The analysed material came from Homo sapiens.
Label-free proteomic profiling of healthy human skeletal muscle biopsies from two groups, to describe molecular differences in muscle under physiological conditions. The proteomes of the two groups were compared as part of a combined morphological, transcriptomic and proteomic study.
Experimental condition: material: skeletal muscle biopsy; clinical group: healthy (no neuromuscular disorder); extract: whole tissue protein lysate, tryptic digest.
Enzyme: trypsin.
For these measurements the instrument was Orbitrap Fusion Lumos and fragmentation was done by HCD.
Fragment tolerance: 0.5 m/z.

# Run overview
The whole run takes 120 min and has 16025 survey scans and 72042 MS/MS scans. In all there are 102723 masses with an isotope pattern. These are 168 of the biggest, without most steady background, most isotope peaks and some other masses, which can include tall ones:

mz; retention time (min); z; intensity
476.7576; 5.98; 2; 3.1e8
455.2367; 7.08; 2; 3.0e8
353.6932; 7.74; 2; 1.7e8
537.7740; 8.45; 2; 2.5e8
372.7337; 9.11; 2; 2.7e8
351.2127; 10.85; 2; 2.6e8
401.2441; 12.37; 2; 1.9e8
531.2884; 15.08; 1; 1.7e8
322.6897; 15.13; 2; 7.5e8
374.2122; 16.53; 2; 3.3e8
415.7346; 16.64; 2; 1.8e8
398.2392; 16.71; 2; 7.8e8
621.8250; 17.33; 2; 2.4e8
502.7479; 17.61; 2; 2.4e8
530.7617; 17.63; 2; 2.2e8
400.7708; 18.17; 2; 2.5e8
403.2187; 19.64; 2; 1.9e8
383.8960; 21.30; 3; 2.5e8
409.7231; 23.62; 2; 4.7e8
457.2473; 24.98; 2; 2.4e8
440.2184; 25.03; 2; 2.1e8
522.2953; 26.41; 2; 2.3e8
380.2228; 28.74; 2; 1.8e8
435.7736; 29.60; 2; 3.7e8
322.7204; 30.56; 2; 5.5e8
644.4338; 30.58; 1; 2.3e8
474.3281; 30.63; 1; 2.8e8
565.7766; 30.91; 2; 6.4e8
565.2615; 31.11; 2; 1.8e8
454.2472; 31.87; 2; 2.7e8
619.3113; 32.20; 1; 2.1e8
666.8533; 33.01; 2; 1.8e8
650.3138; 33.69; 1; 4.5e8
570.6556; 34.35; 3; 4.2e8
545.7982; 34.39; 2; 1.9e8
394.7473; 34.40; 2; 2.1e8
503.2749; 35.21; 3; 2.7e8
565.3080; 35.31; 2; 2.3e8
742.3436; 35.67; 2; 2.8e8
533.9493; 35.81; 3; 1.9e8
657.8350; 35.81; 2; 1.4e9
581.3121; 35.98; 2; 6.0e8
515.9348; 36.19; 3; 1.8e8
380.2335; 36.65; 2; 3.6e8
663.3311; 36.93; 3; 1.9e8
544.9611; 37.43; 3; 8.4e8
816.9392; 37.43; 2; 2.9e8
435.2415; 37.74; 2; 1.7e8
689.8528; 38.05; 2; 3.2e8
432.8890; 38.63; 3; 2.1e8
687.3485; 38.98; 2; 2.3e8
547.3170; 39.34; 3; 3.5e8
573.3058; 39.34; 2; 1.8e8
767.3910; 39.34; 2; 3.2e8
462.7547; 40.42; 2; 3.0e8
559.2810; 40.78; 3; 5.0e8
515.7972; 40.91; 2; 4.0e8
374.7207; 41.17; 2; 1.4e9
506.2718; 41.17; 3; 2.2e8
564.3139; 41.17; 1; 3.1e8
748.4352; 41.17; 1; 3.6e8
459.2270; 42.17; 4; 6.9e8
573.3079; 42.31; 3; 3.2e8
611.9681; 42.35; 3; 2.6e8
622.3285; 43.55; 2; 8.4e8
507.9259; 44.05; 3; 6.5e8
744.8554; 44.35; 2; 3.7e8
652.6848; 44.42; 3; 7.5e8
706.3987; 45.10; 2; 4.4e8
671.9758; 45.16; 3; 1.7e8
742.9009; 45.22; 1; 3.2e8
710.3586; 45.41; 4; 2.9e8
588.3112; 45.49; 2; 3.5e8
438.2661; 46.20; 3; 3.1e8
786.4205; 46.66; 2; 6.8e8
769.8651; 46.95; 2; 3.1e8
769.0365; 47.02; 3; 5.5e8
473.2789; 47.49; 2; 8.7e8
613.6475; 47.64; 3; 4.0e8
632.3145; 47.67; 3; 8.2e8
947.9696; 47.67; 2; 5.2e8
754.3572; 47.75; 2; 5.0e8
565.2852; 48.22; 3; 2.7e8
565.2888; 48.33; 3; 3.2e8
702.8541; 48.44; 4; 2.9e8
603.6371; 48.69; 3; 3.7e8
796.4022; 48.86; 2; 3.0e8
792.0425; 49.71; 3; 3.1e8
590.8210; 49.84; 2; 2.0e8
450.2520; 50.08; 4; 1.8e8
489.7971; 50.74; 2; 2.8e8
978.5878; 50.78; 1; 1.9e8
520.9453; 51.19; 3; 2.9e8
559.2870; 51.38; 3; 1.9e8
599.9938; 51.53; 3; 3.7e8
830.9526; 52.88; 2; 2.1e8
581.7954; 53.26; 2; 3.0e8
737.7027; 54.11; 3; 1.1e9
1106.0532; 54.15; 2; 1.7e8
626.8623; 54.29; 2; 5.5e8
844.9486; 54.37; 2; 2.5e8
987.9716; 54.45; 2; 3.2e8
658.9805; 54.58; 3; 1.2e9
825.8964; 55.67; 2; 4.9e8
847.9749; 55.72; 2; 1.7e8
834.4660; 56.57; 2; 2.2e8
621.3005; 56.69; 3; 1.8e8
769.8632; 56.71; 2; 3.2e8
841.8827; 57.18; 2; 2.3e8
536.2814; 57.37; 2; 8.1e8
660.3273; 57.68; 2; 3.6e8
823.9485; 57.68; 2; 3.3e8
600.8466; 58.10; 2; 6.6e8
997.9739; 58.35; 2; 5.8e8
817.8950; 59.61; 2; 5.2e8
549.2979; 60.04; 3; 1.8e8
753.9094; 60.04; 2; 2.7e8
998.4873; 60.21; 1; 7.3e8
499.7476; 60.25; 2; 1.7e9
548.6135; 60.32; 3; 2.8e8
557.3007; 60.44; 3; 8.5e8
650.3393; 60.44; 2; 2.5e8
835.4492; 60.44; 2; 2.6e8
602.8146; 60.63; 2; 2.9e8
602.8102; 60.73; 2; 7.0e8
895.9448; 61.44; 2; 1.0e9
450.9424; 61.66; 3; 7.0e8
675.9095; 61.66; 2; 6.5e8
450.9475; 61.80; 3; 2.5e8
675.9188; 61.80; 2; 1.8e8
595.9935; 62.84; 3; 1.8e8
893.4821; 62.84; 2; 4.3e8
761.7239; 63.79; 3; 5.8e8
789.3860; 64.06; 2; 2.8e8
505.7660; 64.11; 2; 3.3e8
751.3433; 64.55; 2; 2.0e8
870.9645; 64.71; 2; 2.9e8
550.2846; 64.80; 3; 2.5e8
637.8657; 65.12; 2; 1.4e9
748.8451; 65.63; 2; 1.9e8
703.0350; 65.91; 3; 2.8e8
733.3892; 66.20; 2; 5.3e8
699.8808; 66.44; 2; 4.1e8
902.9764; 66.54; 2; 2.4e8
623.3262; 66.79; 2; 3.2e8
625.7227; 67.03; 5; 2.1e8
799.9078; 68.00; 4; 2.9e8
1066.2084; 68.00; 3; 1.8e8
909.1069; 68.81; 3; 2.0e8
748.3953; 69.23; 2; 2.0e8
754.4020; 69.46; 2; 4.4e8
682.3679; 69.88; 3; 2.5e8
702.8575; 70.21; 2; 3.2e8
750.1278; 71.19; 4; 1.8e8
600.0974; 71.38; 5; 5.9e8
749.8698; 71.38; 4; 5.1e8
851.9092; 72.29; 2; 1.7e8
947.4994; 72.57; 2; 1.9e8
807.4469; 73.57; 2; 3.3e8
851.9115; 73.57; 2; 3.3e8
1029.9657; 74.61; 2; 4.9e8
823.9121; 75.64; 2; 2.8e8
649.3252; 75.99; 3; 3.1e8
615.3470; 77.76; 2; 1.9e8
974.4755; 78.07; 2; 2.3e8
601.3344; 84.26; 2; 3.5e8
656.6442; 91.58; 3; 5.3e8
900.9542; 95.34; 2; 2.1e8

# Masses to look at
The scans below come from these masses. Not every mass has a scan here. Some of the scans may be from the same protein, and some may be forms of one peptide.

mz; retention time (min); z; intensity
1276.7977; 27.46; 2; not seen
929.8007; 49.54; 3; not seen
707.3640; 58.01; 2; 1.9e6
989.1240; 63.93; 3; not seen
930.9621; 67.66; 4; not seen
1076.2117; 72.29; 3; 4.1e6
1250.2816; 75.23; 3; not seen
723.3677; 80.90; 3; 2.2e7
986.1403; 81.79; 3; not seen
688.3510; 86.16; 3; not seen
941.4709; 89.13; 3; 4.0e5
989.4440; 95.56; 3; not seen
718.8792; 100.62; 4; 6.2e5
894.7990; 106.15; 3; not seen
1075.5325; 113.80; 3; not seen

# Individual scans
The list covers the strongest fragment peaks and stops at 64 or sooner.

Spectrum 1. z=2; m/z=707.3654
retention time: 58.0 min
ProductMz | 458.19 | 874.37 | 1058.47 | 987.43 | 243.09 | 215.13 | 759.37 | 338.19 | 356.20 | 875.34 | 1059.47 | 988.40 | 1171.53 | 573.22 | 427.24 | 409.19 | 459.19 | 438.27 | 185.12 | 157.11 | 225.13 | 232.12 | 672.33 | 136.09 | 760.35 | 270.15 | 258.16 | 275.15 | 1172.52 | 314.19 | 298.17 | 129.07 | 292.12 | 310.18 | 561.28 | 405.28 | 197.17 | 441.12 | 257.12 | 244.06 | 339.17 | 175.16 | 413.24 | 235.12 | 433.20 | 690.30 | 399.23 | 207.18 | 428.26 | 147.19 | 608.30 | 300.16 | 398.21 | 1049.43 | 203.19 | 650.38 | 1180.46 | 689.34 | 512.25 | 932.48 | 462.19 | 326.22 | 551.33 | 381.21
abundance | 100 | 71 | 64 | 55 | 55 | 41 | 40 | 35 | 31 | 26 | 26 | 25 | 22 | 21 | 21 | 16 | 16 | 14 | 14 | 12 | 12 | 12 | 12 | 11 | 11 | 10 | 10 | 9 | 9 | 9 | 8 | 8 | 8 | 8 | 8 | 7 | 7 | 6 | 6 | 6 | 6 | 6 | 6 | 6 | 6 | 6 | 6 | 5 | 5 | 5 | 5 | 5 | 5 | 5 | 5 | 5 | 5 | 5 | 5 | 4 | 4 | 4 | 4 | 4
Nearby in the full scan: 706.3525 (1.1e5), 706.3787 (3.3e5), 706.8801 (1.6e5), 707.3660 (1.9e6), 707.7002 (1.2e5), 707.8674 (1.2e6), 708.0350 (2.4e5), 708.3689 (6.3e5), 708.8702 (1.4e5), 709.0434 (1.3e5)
Peak assignments: y_1 at 175.16, y_2 at 232.12, y_4 at 458.19, y_5 at 573.22, y_6 at 672.33, y_7 at 759.37, y_8 at 874.37, y_9 at 987.43, y_10 at 1058.47, y_11 at 1171.53, b_2 at 243.09, b_3 at 356.20, b_4 at 427.24, y_1-H2O at 157.11, y_4-NH3 at 441.12, b_2-H2O at 225.13, b_3-H2O at 338.19, b_4-H2O at 409.19, a_2 at 215.13, a_4 at 399.23, a_5 at 512.25, b_4 iso1 at 428.26, y_4 iso1 at 459.19, y_7 iso1 at 760.35, y_8 iso1 at 875.34, y_9 iso1 at 988.40, y_10 iso1 at 1059.47, y_11 iso1 at 1172.52
ID: ELLALDSVDPEGR (0.99)

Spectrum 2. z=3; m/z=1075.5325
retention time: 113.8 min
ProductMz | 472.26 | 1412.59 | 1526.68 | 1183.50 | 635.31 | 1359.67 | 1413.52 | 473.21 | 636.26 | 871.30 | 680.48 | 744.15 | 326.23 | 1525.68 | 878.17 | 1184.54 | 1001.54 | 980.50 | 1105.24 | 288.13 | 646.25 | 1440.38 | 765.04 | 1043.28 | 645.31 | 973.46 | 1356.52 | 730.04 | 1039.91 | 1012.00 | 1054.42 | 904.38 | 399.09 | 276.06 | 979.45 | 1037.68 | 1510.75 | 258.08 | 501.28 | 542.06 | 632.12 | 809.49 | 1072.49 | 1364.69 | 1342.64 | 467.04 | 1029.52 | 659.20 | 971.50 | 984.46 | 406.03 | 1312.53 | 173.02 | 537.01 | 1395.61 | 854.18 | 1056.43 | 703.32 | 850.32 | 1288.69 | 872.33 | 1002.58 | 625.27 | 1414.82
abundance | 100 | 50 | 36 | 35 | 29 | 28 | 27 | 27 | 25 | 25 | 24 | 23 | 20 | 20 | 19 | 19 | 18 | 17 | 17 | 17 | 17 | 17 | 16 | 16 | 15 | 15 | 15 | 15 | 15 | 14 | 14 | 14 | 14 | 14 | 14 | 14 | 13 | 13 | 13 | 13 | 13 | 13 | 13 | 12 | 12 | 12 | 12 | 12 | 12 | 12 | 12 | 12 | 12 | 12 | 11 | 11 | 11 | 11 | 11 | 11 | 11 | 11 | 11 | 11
Peak assignments: y_2 at 276.06, y_4 at 472.26, y_5 at 635.31, y_8 at 979.45, y_10 at 1183.50, y_13 at 1412.59, y_14 at 1525.68, b_7 at 646.25, b_10 at 1001.54, b_11 at 1072.49, b_13 at 1288.69, b_14 at 1359.67, b_15^2+ at 730.04, b_17^2+ at 850.32, y_2-H2O at 258.08, y_13-NH3 at 1395.61, b_10-NH3 at 984.46, b_11-H2O at 1054.42, b_14-NH3 at 1342.64, a_10 at 973.46, y_4 iso1 at 473.21, b_10 iso1 at 1002.58, y_10 iso1 at 1184.54, y_13 iso1 at 1413.52
ID: AFAGDIANQLATDAVQILGGN(deam)GFNTEYPVEK (0.75) / AFAGDIANQLATDAVQILGGNGFN(deam)TEYPVEK (0.10)
Positional isomers that this scan does not fully resolve.

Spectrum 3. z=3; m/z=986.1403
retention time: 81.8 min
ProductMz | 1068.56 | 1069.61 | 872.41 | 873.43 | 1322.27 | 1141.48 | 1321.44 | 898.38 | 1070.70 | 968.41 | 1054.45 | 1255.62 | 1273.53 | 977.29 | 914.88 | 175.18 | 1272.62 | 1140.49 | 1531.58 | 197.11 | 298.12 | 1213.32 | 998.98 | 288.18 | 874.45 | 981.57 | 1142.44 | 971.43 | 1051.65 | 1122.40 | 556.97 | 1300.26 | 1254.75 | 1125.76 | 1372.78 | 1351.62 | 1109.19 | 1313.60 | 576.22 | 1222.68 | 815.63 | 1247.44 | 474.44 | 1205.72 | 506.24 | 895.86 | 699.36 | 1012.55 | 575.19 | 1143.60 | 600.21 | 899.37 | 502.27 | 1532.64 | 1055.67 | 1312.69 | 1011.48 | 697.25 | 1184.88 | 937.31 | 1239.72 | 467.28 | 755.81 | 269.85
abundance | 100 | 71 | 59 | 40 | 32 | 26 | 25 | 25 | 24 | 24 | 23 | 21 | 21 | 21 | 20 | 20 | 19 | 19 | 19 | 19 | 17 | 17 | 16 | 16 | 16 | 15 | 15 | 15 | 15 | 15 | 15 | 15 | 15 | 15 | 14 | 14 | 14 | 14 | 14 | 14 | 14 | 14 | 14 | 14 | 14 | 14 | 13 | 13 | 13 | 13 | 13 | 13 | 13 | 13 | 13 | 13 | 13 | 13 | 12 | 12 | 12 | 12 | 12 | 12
Peak assignments: y_1 at 175.18, y_2 at 288.18, y_5 at 898.38, y_7 at 1054.45, y_8 at 1141.48, y_12 at 1531.58, y_14^2+ at 872.41, y_19^2+ at 1140.49, y_22^2+ at 1321.44, y_23^3+ at 914.88, b_2-H2O at 197.11, b_3-H2O at 298.12, b_19-H2O^2+ at 971.43, y_21^2+ or y_9 at 1272.62, y_5 iso1 at 899.37, y_8 iso1 at 1142.44, y_12 iso1 at 1532.64
ID: LTTPTYGDLNHLVSATMSGVTTC(gsh)LR (0.35)

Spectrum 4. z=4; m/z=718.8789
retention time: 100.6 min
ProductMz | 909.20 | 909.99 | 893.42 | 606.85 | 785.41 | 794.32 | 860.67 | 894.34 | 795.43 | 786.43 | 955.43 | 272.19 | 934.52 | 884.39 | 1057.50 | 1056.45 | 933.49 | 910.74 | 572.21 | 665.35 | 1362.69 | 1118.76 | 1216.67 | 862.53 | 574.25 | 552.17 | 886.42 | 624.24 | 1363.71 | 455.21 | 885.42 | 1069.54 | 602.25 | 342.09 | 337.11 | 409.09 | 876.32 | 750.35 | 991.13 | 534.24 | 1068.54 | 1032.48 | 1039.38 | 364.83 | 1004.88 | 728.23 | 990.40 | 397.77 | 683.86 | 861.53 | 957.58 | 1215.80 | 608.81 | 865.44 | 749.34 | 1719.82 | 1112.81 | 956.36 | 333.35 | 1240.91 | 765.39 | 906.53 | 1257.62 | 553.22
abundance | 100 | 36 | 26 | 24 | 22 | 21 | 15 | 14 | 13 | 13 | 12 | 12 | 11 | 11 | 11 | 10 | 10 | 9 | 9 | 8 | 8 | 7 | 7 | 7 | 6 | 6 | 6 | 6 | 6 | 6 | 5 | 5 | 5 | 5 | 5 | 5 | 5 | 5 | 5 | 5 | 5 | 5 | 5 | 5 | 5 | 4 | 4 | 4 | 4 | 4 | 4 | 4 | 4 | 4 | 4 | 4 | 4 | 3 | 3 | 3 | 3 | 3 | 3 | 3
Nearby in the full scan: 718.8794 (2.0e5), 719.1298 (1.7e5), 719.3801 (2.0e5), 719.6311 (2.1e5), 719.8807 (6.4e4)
Peak assignments: y_2 at 272.19, y_3 at 409.09, y_4 at 572.21, y_6 at 728.23, y_6^2+ at 364.83, y_7 at 785.41, y_8 at 884.39, y_9 at 955.43, y_10 at 1068.54, y_12 at 1362.69, y_15 at 1719.82, y_15^2+ at 860.67, y_16^2+ at 909.20, y_17^2+ at 990.40, y_24^3+ at 934.52, b_3 at 337.11, b_5 at 552.17, b_6 at 665.35, b_6^2+ at 333.35, b_7 at 794.32, b_7^2+ at 397.77, b_8 at 893.42, b_9 at 1056.45, b_5-H2O at 534.24, b_8-NH3 at 876.32, b_9-NH3 at 1039.38, a_8 at 865.44, y_7 iso1 at 786.43, b_7 iso1 at 795.43, y_8 iso1 at 885.42, b_8 iso1 at 894.34, y_9 iso1 at 956.36, y_12 iso1 at 1363.71
ID: AHQNTLEVYPPFLFFLAVGGVYHPR (0.99)

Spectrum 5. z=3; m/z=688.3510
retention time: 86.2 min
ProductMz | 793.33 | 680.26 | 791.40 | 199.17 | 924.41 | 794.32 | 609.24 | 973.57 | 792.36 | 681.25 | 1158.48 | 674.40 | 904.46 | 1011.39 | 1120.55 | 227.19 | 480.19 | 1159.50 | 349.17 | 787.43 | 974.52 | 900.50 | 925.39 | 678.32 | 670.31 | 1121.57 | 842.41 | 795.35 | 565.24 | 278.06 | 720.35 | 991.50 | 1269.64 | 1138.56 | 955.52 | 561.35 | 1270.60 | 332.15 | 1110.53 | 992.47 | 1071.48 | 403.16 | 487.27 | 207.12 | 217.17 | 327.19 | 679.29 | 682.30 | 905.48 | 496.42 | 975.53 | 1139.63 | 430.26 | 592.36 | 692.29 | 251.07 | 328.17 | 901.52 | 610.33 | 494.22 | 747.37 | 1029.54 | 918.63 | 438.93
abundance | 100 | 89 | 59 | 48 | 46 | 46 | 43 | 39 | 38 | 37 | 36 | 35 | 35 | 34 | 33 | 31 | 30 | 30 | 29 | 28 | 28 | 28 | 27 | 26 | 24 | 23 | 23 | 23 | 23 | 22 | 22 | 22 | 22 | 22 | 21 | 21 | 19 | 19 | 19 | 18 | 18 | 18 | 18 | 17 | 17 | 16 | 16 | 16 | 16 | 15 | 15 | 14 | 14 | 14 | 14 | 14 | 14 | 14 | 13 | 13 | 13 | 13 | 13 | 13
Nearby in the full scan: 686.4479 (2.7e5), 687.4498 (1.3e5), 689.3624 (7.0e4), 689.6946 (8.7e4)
Peak assignments: y_2 at 278.06, y_3 at 349.17, y_4 at 480.19, y_5 at 609.24, y_6 at 680.26, y_7 at 793.33, y_8 at 924.41, y_9 at 1071.48, y_10 at 1158.48, b_2 at 227.19, b_5 at 592.36, b_12^2+ at 692.29, y_3-NH3 at 332.15, b_10-H2O^2+ at 561.35, a_2 at 199.17, y_5 iso1 at 610.33, y_6 iso1 at 681.25, y_7 iso1 at 794.32, y_8 iso1 at 925.39, y_10 iso1 at 1159.50
ID: LLVEHQ(deam)AISFMLAEMAMK (0.30) / LLVEHQAISFMLAEMAMK as its M+1 isotope (0.15)
Either deamidation, or the instrument picked a heavier isotope.

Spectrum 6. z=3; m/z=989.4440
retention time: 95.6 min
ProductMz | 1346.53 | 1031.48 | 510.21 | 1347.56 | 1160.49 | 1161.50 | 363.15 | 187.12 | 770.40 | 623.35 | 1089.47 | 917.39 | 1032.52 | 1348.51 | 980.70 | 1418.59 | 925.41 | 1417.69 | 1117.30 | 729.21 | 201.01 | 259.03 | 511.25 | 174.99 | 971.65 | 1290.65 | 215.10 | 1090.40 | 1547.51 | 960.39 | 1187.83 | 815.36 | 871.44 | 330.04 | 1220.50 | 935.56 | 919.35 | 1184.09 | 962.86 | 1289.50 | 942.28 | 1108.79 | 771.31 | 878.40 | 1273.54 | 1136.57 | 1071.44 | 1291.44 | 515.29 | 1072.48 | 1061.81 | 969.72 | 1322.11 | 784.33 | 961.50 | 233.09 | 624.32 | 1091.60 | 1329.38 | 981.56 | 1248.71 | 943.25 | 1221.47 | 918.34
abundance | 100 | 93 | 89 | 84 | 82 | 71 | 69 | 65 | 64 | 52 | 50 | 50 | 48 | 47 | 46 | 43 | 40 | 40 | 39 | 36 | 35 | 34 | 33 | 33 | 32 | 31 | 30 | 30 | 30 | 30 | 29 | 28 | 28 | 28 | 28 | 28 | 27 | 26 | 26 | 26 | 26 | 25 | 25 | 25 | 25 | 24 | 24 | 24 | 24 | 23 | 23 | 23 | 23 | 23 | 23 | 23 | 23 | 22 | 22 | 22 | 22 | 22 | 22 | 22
Peak assignments: nothing assigned
ID: unknown

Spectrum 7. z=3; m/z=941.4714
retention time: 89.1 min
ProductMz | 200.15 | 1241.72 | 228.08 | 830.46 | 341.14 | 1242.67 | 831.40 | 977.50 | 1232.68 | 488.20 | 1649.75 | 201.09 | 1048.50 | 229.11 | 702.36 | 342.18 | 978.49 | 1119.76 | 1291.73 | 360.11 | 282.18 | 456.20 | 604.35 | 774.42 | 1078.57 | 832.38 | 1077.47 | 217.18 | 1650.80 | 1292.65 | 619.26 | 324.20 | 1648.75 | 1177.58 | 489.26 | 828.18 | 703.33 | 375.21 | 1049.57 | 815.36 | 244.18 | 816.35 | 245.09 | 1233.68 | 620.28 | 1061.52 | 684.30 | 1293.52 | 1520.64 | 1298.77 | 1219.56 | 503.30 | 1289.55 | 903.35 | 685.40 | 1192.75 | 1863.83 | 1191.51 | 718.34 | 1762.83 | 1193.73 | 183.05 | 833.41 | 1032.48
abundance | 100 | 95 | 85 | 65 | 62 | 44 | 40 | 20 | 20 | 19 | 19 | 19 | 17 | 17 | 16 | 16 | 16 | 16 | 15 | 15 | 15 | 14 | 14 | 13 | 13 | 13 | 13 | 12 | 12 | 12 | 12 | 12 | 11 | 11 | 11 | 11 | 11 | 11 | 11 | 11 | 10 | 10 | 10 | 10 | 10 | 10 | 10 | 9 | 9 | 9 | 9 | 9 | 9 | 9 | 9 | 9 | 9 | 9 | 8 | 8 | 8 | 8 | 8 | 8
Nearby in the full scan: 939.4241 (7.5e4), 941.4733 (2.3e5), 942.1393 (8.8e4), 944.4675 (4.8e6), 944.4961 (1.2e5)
Peak assignments: y_3 at 375.21, y_4 at 503.30, y_5 at 604.35, y_7 at 830.46, y_8 at 977.50, y_9 at 1048.50, y_10 at 1177.58, y_11 at 1292.65, y_13 at 1520.64, y_14 at 1649.75, y_15 at 1762.83, y_16 at 1863.83, y_19^2+ at 1119.76, y_21^2+ at 1241.72, y_21^3+ at 828.18, b_2 at 228.08, b_3 at 341.14, y_2-H2O at 244.18, y_21-H2O^2+ at 1232.68, b_3-NH3 at 324.20, a_2 at 200.15, a_9 at 1032.48, y_7 iso1 at 831.40, y_8 iso1 at 978.49, y_9 iso1 at 1049.57, y_11 iso1 at 1293.52, y_14 iso1 at 1650.80
ID: NLIPFDQMTIEDLN(deam)EAFPETKLDK (0.75) / NLIPFDQMTIEDLNEAFPETKLDK as its M+1 isotope (0.10)
Either deamidation, or the instrument picked a heavier isotope.

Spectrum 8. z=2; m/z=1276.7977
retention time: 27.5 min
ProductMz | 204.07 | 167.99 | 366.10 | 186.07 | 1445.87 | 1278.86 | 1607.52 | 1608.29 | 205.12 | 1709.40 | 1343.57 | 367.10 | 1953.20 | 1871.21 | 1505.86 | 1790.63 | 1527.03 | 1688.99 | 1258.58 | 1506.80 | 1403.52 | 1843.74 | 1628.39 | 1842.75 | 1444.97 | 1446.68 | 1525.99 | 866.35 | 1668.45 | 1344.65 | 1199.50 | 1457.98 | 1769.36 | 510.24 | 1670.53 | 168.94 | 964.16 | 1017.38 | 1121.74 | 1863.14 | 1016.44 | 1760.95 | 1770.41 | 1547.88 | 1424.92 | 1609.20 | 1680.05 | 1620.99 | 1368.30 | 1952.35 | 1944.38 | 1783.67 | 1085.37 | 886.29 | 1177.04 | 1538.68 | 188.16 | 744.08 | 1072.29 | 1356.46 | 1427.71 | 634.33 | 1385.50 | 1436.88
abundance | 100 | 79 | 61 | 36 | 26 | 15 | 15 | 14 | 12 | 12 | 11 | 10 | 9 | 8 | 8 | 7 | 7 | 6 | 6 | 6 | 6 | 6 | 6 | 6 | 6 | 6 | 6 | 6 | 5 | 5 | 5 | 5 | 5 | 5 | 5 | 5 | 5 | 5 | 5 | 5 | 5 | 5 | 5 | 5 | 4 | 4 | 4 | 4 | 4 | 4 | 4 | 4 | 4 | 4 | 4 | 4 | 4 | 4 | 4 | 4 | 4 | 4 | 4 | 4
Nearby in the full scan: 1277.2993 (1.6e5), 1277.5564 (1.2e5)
Peak assignments: nothing assigned
ID: unidentified

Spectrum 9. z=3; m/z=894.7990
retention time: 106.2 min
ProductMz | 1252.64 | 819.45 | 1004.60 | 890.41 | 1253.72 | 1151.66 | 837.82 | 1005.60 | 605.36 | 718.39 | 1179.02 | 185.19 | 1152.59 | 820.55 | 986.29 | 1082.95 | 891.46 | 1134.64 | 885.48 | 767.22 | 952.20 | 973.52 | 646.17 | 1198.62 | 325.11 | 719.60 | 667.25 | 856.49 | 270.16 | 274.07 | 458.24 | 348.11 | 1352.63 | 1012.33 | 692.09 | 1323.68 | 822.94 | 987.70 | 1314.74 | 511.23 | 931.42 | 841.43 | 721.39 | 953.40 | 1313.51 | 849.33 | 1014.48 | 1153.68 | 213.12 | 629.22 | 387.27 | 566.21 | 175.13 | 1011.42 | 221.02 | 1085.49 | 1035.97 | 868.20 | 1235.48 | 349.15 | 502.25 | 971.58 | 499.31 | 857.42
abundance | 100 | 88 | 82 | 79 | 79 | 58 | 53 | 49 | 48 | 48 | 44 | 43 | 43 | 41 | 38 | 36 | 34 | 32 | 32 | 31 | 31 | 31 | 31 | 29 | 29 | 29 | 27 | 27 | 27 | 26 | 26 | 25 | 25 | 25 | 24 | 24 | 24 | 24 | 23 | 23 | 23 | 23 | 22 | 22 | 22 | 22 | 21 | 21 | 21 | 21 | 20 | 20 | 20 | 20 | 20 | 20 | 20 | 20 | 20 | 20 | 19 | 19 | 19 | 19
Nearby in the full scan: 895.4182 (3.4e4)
Peak assignments: y_1 at 175.13, y_2 at 274.07, y_3 at 387.27, y_4 at 458.24, y_5 at 605.36, y_6 at 718.39, y_7 at 819.45, y_8 at 890.41, y_9 at 1004.60, y_10 at 1151.66, y_11 at 1252.64, b_2 at 213.12, b_3 at 270.16, b_6 at 646.17, b_6-NH3 at 629.22, b_13-NH3 at 1313.51, b_19-H2O^2+ at 973.52, a_2 at 185.19, b_8 or y_16^2+ at 856.49, y_7 iso1 at 820.55, y_8 iso1 at 891.46, y_9 iso1 at 1005.60, y_10 iso1 at 1152.59, y_11 iso1 at 1253.72
ID: LVGMNMPLNSDGTVTFNATLFALVR as its M+1 isotope (0.90)

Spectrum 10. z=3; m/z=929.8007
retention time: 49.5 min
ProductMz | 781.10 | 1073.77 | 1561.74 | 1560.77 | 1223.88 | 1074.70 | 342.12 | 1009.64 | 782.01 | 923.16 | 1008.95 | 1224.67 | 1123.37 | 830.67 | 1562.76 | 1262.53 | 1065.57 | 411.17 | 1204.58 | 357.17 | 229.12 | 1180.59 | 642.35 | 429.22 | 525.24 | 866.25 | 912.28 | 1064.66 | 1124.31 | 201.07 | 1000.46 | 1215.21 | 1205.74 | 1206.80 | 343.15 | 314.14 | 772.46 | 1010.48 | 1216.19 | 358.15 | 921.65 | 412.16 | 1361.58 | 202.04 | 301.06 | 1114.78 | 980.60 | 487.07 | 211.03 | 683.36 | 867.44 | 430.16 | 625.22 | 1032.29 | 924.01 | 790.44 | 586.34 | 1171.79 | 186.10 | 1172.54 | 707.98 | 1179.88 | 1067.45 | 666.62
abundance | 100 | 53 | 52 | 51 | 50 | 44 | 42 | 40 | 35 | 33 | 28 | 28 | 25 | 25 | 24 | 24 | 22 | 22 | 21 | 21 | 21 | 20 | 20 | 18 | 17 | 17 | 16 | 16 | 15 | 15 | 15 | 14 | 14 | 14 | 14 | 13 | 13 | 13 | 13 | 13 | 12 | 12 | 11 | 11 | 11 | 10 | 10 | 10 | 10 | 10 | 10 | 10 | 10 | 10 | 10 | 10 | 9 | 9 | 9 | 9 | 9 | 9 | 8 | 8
Peak assignments: y_3 at 357.17, y_5 at 586.34, y_6 at 683.36, y_9 at 1067.45, y_10 at 1204.58, y_13 at 1560.77, y_13^2+ at 781.10, y_14^2+ at 830.67, y_15^2+ at 866.25, y_16^2+ at 923.16, y_17^2+ at 980.60, y_18^2+ at 1008.95, y_19^2+ at 1073.77, y_20^2+ at 1123.37, y_22^2+ at 1223.88, b_2 at 229.12, b_3 at 342.12, b_4 at 429.22, b_6 at 642.35, y_19-H2O^2+ at 1064.66, b_2-H2O at 211.03, b_4-H2O at 411.17, b_5-H2O at 525.24, b_6-NH3 at 625.22, a_2 at 201.07, a_3 at 314.14, y_10 iso1 at 1205.74, y_13 iso1 at 1561.74
ID: (fo)-SLLSNVEGDNAVPMQHNNRPTQPLK (0.80) / S(fo)LLSNVEGDNAVPMQHNNRPTQPLK (0.05)
Positional isomers that this scan does not fully resolve.

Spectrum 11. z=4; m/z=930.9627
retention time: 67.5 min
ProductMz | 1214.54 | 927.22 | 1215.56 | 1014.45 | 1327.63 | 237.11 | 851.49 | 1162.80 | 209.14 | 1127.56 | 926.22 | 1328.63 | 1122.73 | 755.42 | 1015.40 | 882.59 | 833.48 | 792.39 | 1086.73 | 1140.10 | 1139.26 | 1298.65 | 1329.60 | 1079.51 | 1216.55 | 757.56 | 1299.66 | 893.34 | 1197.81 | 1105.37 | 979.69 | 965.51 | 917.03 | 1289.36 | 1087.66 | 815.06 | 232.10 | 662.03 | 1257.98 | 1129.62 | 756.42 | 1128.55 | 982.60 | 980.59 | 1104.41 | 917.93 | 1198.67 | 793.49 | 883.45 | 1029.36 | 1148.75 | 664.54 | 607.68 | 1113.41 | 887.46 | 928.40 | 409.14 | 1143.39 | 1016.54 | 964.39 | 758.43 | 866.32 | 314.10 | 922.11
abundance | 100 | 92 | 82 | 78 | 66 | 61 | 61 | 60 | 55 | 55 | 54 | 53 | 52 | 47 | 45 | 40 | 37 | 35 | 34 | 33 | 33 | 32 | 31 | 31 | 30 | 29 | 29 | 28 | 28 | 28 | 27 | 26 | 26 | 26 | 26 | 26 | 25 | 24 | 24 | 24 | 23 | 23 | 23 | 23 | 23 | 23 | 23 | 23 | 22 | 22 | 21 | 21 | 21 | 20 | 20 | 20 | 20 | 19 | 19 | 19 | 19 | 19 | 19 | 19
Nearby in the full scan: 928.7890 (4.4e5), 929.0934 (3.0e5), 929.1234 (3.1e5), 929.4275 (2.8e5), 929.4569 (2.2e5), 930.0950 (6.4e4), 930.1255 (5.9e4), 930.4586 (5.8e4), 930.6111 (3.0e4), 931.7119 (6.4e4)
Peak assignments: y_2 at 232.10, y_6 at 755.42, y_9 at 1014.45, y_10 at 1127.56, y_11 at 1214.54, y_11^2+ at 607.68, y_12 at 1327.63, y_12^2+ at 664.54, y_14^2+ at 757.56, y_15^2+ at 815.06, y_18^2+ at 979.69, y_20^2+ at 1086.73, y_24^2+ at 1257.98, y_33^3+ at 1143.39, b_2 at 237.11, b_4 at 409.14, b_8 at 792.39, b_9 at 893.34, b_10 at 964.39, b_11 at 1079.51, b_13^2+ at 662.03, b_18^2+ at 882.59, b_19^2+ at 926.22, b_20^2+ at 982.60, b_22^2+ at 1104.41, b_24^2+ at 1197.81, b_19-H2O^2+ at 917.03, a_2 at 209.14, y_19^2+ or b_31-H2O^3+ at 1029.36, y_6 iso1 at 756.42, b_8 iso1 at 793.49, y_9 iso1 at 1015.40, y_10 iso1 at 1128.55, y_11 iso1 at 1215.56, y_12 iso1 at 1328.63
ID: HVGDLGNVTADKDGVADVSIEDSVISLSGDHC(cam)IIGR (0.99)

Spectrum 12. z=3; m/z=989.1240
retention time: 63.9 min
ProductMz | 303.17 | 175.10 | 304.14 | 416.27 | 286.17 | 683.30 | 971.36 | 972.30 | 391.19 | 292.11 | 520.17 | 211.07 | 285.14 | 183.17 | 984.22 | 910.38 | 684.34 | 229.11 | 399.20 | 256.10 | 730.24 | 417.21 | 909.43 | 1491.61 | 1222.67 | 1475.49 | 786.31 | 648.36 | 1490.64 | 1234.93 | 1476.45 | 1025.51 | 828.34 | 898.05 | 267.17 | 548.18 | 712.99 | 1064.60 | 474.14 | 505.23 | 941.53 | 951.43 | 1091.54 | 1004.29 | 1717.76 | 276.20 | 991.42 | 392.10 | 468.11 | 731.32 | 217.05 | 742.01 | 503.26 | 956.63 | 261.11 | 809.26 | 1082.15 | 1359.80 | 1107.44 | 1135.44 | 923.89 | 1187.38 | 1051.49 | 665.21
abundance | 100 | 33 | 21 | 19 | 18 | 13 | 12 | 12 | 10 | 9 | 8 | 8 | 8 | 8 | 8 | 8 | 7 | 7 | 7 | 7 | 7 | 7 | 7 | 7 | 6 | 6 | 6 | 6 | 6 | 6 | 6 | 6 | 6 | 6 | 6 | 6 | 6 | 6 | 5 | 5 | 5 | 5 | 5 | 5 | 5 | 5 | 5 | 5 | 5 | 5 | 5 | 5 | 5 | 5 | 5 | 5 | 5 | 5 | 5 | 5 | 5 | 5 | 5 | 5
Peak assignments: y_1 at 175.10, y_2 at 303.17, y_3 at 416.27, y_6 at 828.34, y_7 at 941.53, y_9 at 1135.44, y_12 at 1475.49, y_16^2+ at 971.36, b_2 at 292.11, b_3 at 391.19, b_4 at 520.17, b_5 at 683.30, b_12 at 1490.64, y_2-H2O at 285.14, y_2-NH3 at 286.17, y_3-NH3 at 399.20, b_4-NH3 at 503.26, b_5-H2O at 665.21, y_3 iso1 at 417.21, y_12 iso1 at 1476.45, b_12 iso1 at 1491.61
ID: YKVEYPIMYSTDPENGHIFNC(triox)IQR (0.85)

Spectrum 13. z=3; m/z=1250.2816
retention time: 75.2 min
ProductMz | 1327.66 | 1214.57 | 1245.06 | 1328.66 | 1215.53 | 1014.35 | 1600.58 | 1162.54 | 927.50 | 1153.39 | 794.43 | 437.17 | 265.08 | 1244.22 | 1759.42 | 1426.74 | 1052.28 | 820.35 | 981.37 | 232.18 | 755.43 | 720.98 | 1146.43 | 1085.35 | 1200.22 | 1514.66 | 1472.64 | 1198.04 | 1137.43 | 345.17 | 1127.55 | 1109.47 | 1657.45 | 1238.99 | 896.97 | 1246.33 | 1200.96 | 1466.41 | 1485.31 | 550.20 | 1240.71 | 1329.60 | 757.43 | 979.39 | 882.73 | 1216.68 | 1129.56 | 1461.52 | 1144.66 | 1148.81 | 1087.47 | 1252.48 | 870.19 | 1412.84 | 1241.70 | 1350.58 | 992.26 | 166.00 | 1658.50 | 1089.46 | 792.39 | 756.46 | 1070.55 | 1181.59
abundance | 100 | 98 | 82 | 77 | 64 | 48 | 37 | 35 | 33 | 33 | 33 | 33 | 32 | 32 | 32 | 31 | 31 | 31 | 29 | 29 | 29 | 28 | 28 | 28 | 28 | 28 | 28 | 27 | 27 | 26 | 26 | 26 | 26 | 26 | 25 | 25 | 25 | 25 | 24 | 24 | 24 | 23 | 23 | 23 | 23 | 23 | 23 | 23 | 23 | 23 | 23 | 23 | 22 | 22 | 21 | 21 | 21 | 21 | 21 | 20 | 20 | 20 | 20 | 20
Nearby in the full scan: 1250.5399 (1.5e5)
Peak assignments: y_2 at 232.18, y_3 at 345.17, y_6 at 755.43, y_8 at 927.50, y_9 at 1014.35, y_10 at 1127.55, y_11 at 1214.57, y_12 at 1327.66, y_13 at 1426.74, y_14^2+ at 757.43, y_18^2+ at 979.39, y_23^2+ at 1200.22, y_29^2+ at 1514.66, y_31^2+ at 1600.58, b_1 at 166.00, b_2 at 265.08, b_4 at 437.17, b_5 at 550.20, b_8 at 820.35, b_13 at 1350.58, b_34^2+ at 1759.42, b_11-H2O at 1089.46, a_8 at 792.39, b_22-H2O^2+ or y_10-H2O at 1109.47, b_23^2+ or y_34^3+ at 1162.54, prec-H2O^3+ at 1244.22, y_11 iso1 at 1215.53, y_12 iso1 at 1328.66
ID: (fo)-HVGDLGNVTADKDGVADVSIEDSVISLSGDHC(cam)IIGR (0.45)

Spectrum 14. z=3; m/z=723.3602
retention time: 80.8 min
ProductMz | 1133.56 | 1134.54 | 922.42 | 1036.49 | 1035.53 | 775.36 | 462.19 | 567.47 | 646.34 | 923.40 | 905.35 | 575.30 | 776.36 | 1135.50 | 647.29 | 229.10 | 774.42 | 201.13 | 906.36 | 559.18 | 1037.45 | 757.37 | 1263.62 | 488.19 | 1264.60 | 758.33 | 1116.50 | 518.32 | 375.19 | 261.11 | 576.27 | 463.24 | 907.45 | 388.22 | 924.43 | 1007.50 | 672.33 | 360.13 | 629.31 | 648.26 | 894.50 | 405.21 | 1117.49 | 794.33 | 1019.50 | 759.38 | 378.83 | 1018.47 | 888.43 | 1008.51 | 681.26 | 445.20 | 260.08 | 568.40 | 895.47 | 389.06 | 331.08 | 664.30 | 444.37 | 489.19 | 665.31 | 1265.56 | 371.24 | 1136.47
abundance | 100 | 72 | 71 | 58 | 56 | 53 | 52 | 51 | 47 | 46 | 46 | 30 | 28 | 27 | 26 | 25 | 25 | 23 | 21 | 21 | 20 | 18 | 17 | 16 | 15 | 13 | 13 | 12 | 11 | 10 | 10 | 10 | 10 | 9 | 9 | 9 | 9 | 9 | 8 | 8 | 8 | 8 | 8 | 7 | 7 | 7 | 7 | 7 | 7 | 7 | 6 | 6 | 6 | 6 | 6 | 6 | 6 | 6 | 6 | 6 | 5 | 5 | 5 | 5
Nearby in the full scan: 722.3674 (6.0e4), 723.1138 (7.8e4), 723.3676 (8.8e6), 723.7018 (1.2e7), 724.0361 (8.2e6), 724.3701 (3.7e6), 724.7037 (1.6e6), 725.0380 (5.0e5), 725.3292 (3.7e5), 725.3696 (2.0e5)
Peak assignments: y_6 at 794.33, y_8 at 1035.53, y_8^2+ at 518.32, y_14^2+ at 888.43, b_6 at 774.42, b_8 at 1036.49, b_9 at 1133.56, b_9^2+ at 567.47, b_3-H2O at 375.19, b_6-NH3 at 757.37, b_8-NH3 at 1019.50, b_8 iso1 at 1037.45, b_9 iso1 at 1134.54
ID: (fo)-QVHPFHVYPQP(ox)GMQRFR (0.80) / (fo)-QVHP(ox)FHVYPQPGMQRFR (0.05)
Positional isomers that this scan does not fully resolve.

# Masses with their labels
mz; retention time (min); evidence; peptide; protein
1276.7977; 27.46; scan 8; unassigned; -
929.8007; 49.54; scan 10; (fo)-SLLSNVEGDNAVPMQHNNRPTQPLK (site uncertain); CA1
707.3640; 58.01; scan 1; ELLALDSVDPEGR; BAG3
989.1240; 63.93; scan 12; YKVEYPIMYSTDPENGHIFNC(triox)IQR; MGST3
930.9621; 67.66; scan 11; HVGDLGNVTADKDGVADVSIEDSVISLSGDHC(cam)IIGR; SOD1
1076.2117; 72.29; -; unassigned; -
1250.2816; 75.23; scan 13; (fo)-HVGDLGNVTADKDGVADVSIEDSVISLSGDHC(cam)IIGR (only a guess); SOD1, if the peptide is right
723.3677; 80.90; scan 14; (fo)-QVHPFHVYPQP(ox)GMQRFR (site uncertain); BAG3
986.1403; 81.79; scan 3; LTTPTYGDLNHLVSATMSGVTTC(gsh)LR (only a guess); TUBB4B (or a close relative), if the peptide is right
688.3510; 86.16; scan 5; LLVEHQ(deam)AISFMLAEMAMK (only a guess); ACADM, if the peptide is right
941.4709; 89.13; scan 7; NLIPFDQMTIEDLN(deam)EAFPETKLDK (uncertain); ATP5PD, if the peptide is right
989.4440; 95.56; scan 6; unassigned; -
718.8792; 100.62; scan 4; AHQNTLEVYPPFLFFLAVGGVYHPR; MGST3
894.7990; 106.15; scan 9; LVGMNMPLNSDGTVTFNATLFALVR as its M+1 isotope; CACNA1S
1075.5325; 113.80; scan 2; AFAGDIANQLATDAVQILGGN(deam)GFNTEYPVEK (site uncertain); ACADM

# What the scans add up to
- Scans 1 and 14: 2 peptides of BAG family molecular chaperone regulator 3 (BAG3, O95817). These scans cover residues 107-123 and 461-473 of its 575 residues.
- Scans 4 and 12: 2 peptides of Glutathione S-transferase 3, mitochondrial (MGST3, O14880). These scans cover residues 36-84 of its 152 residues.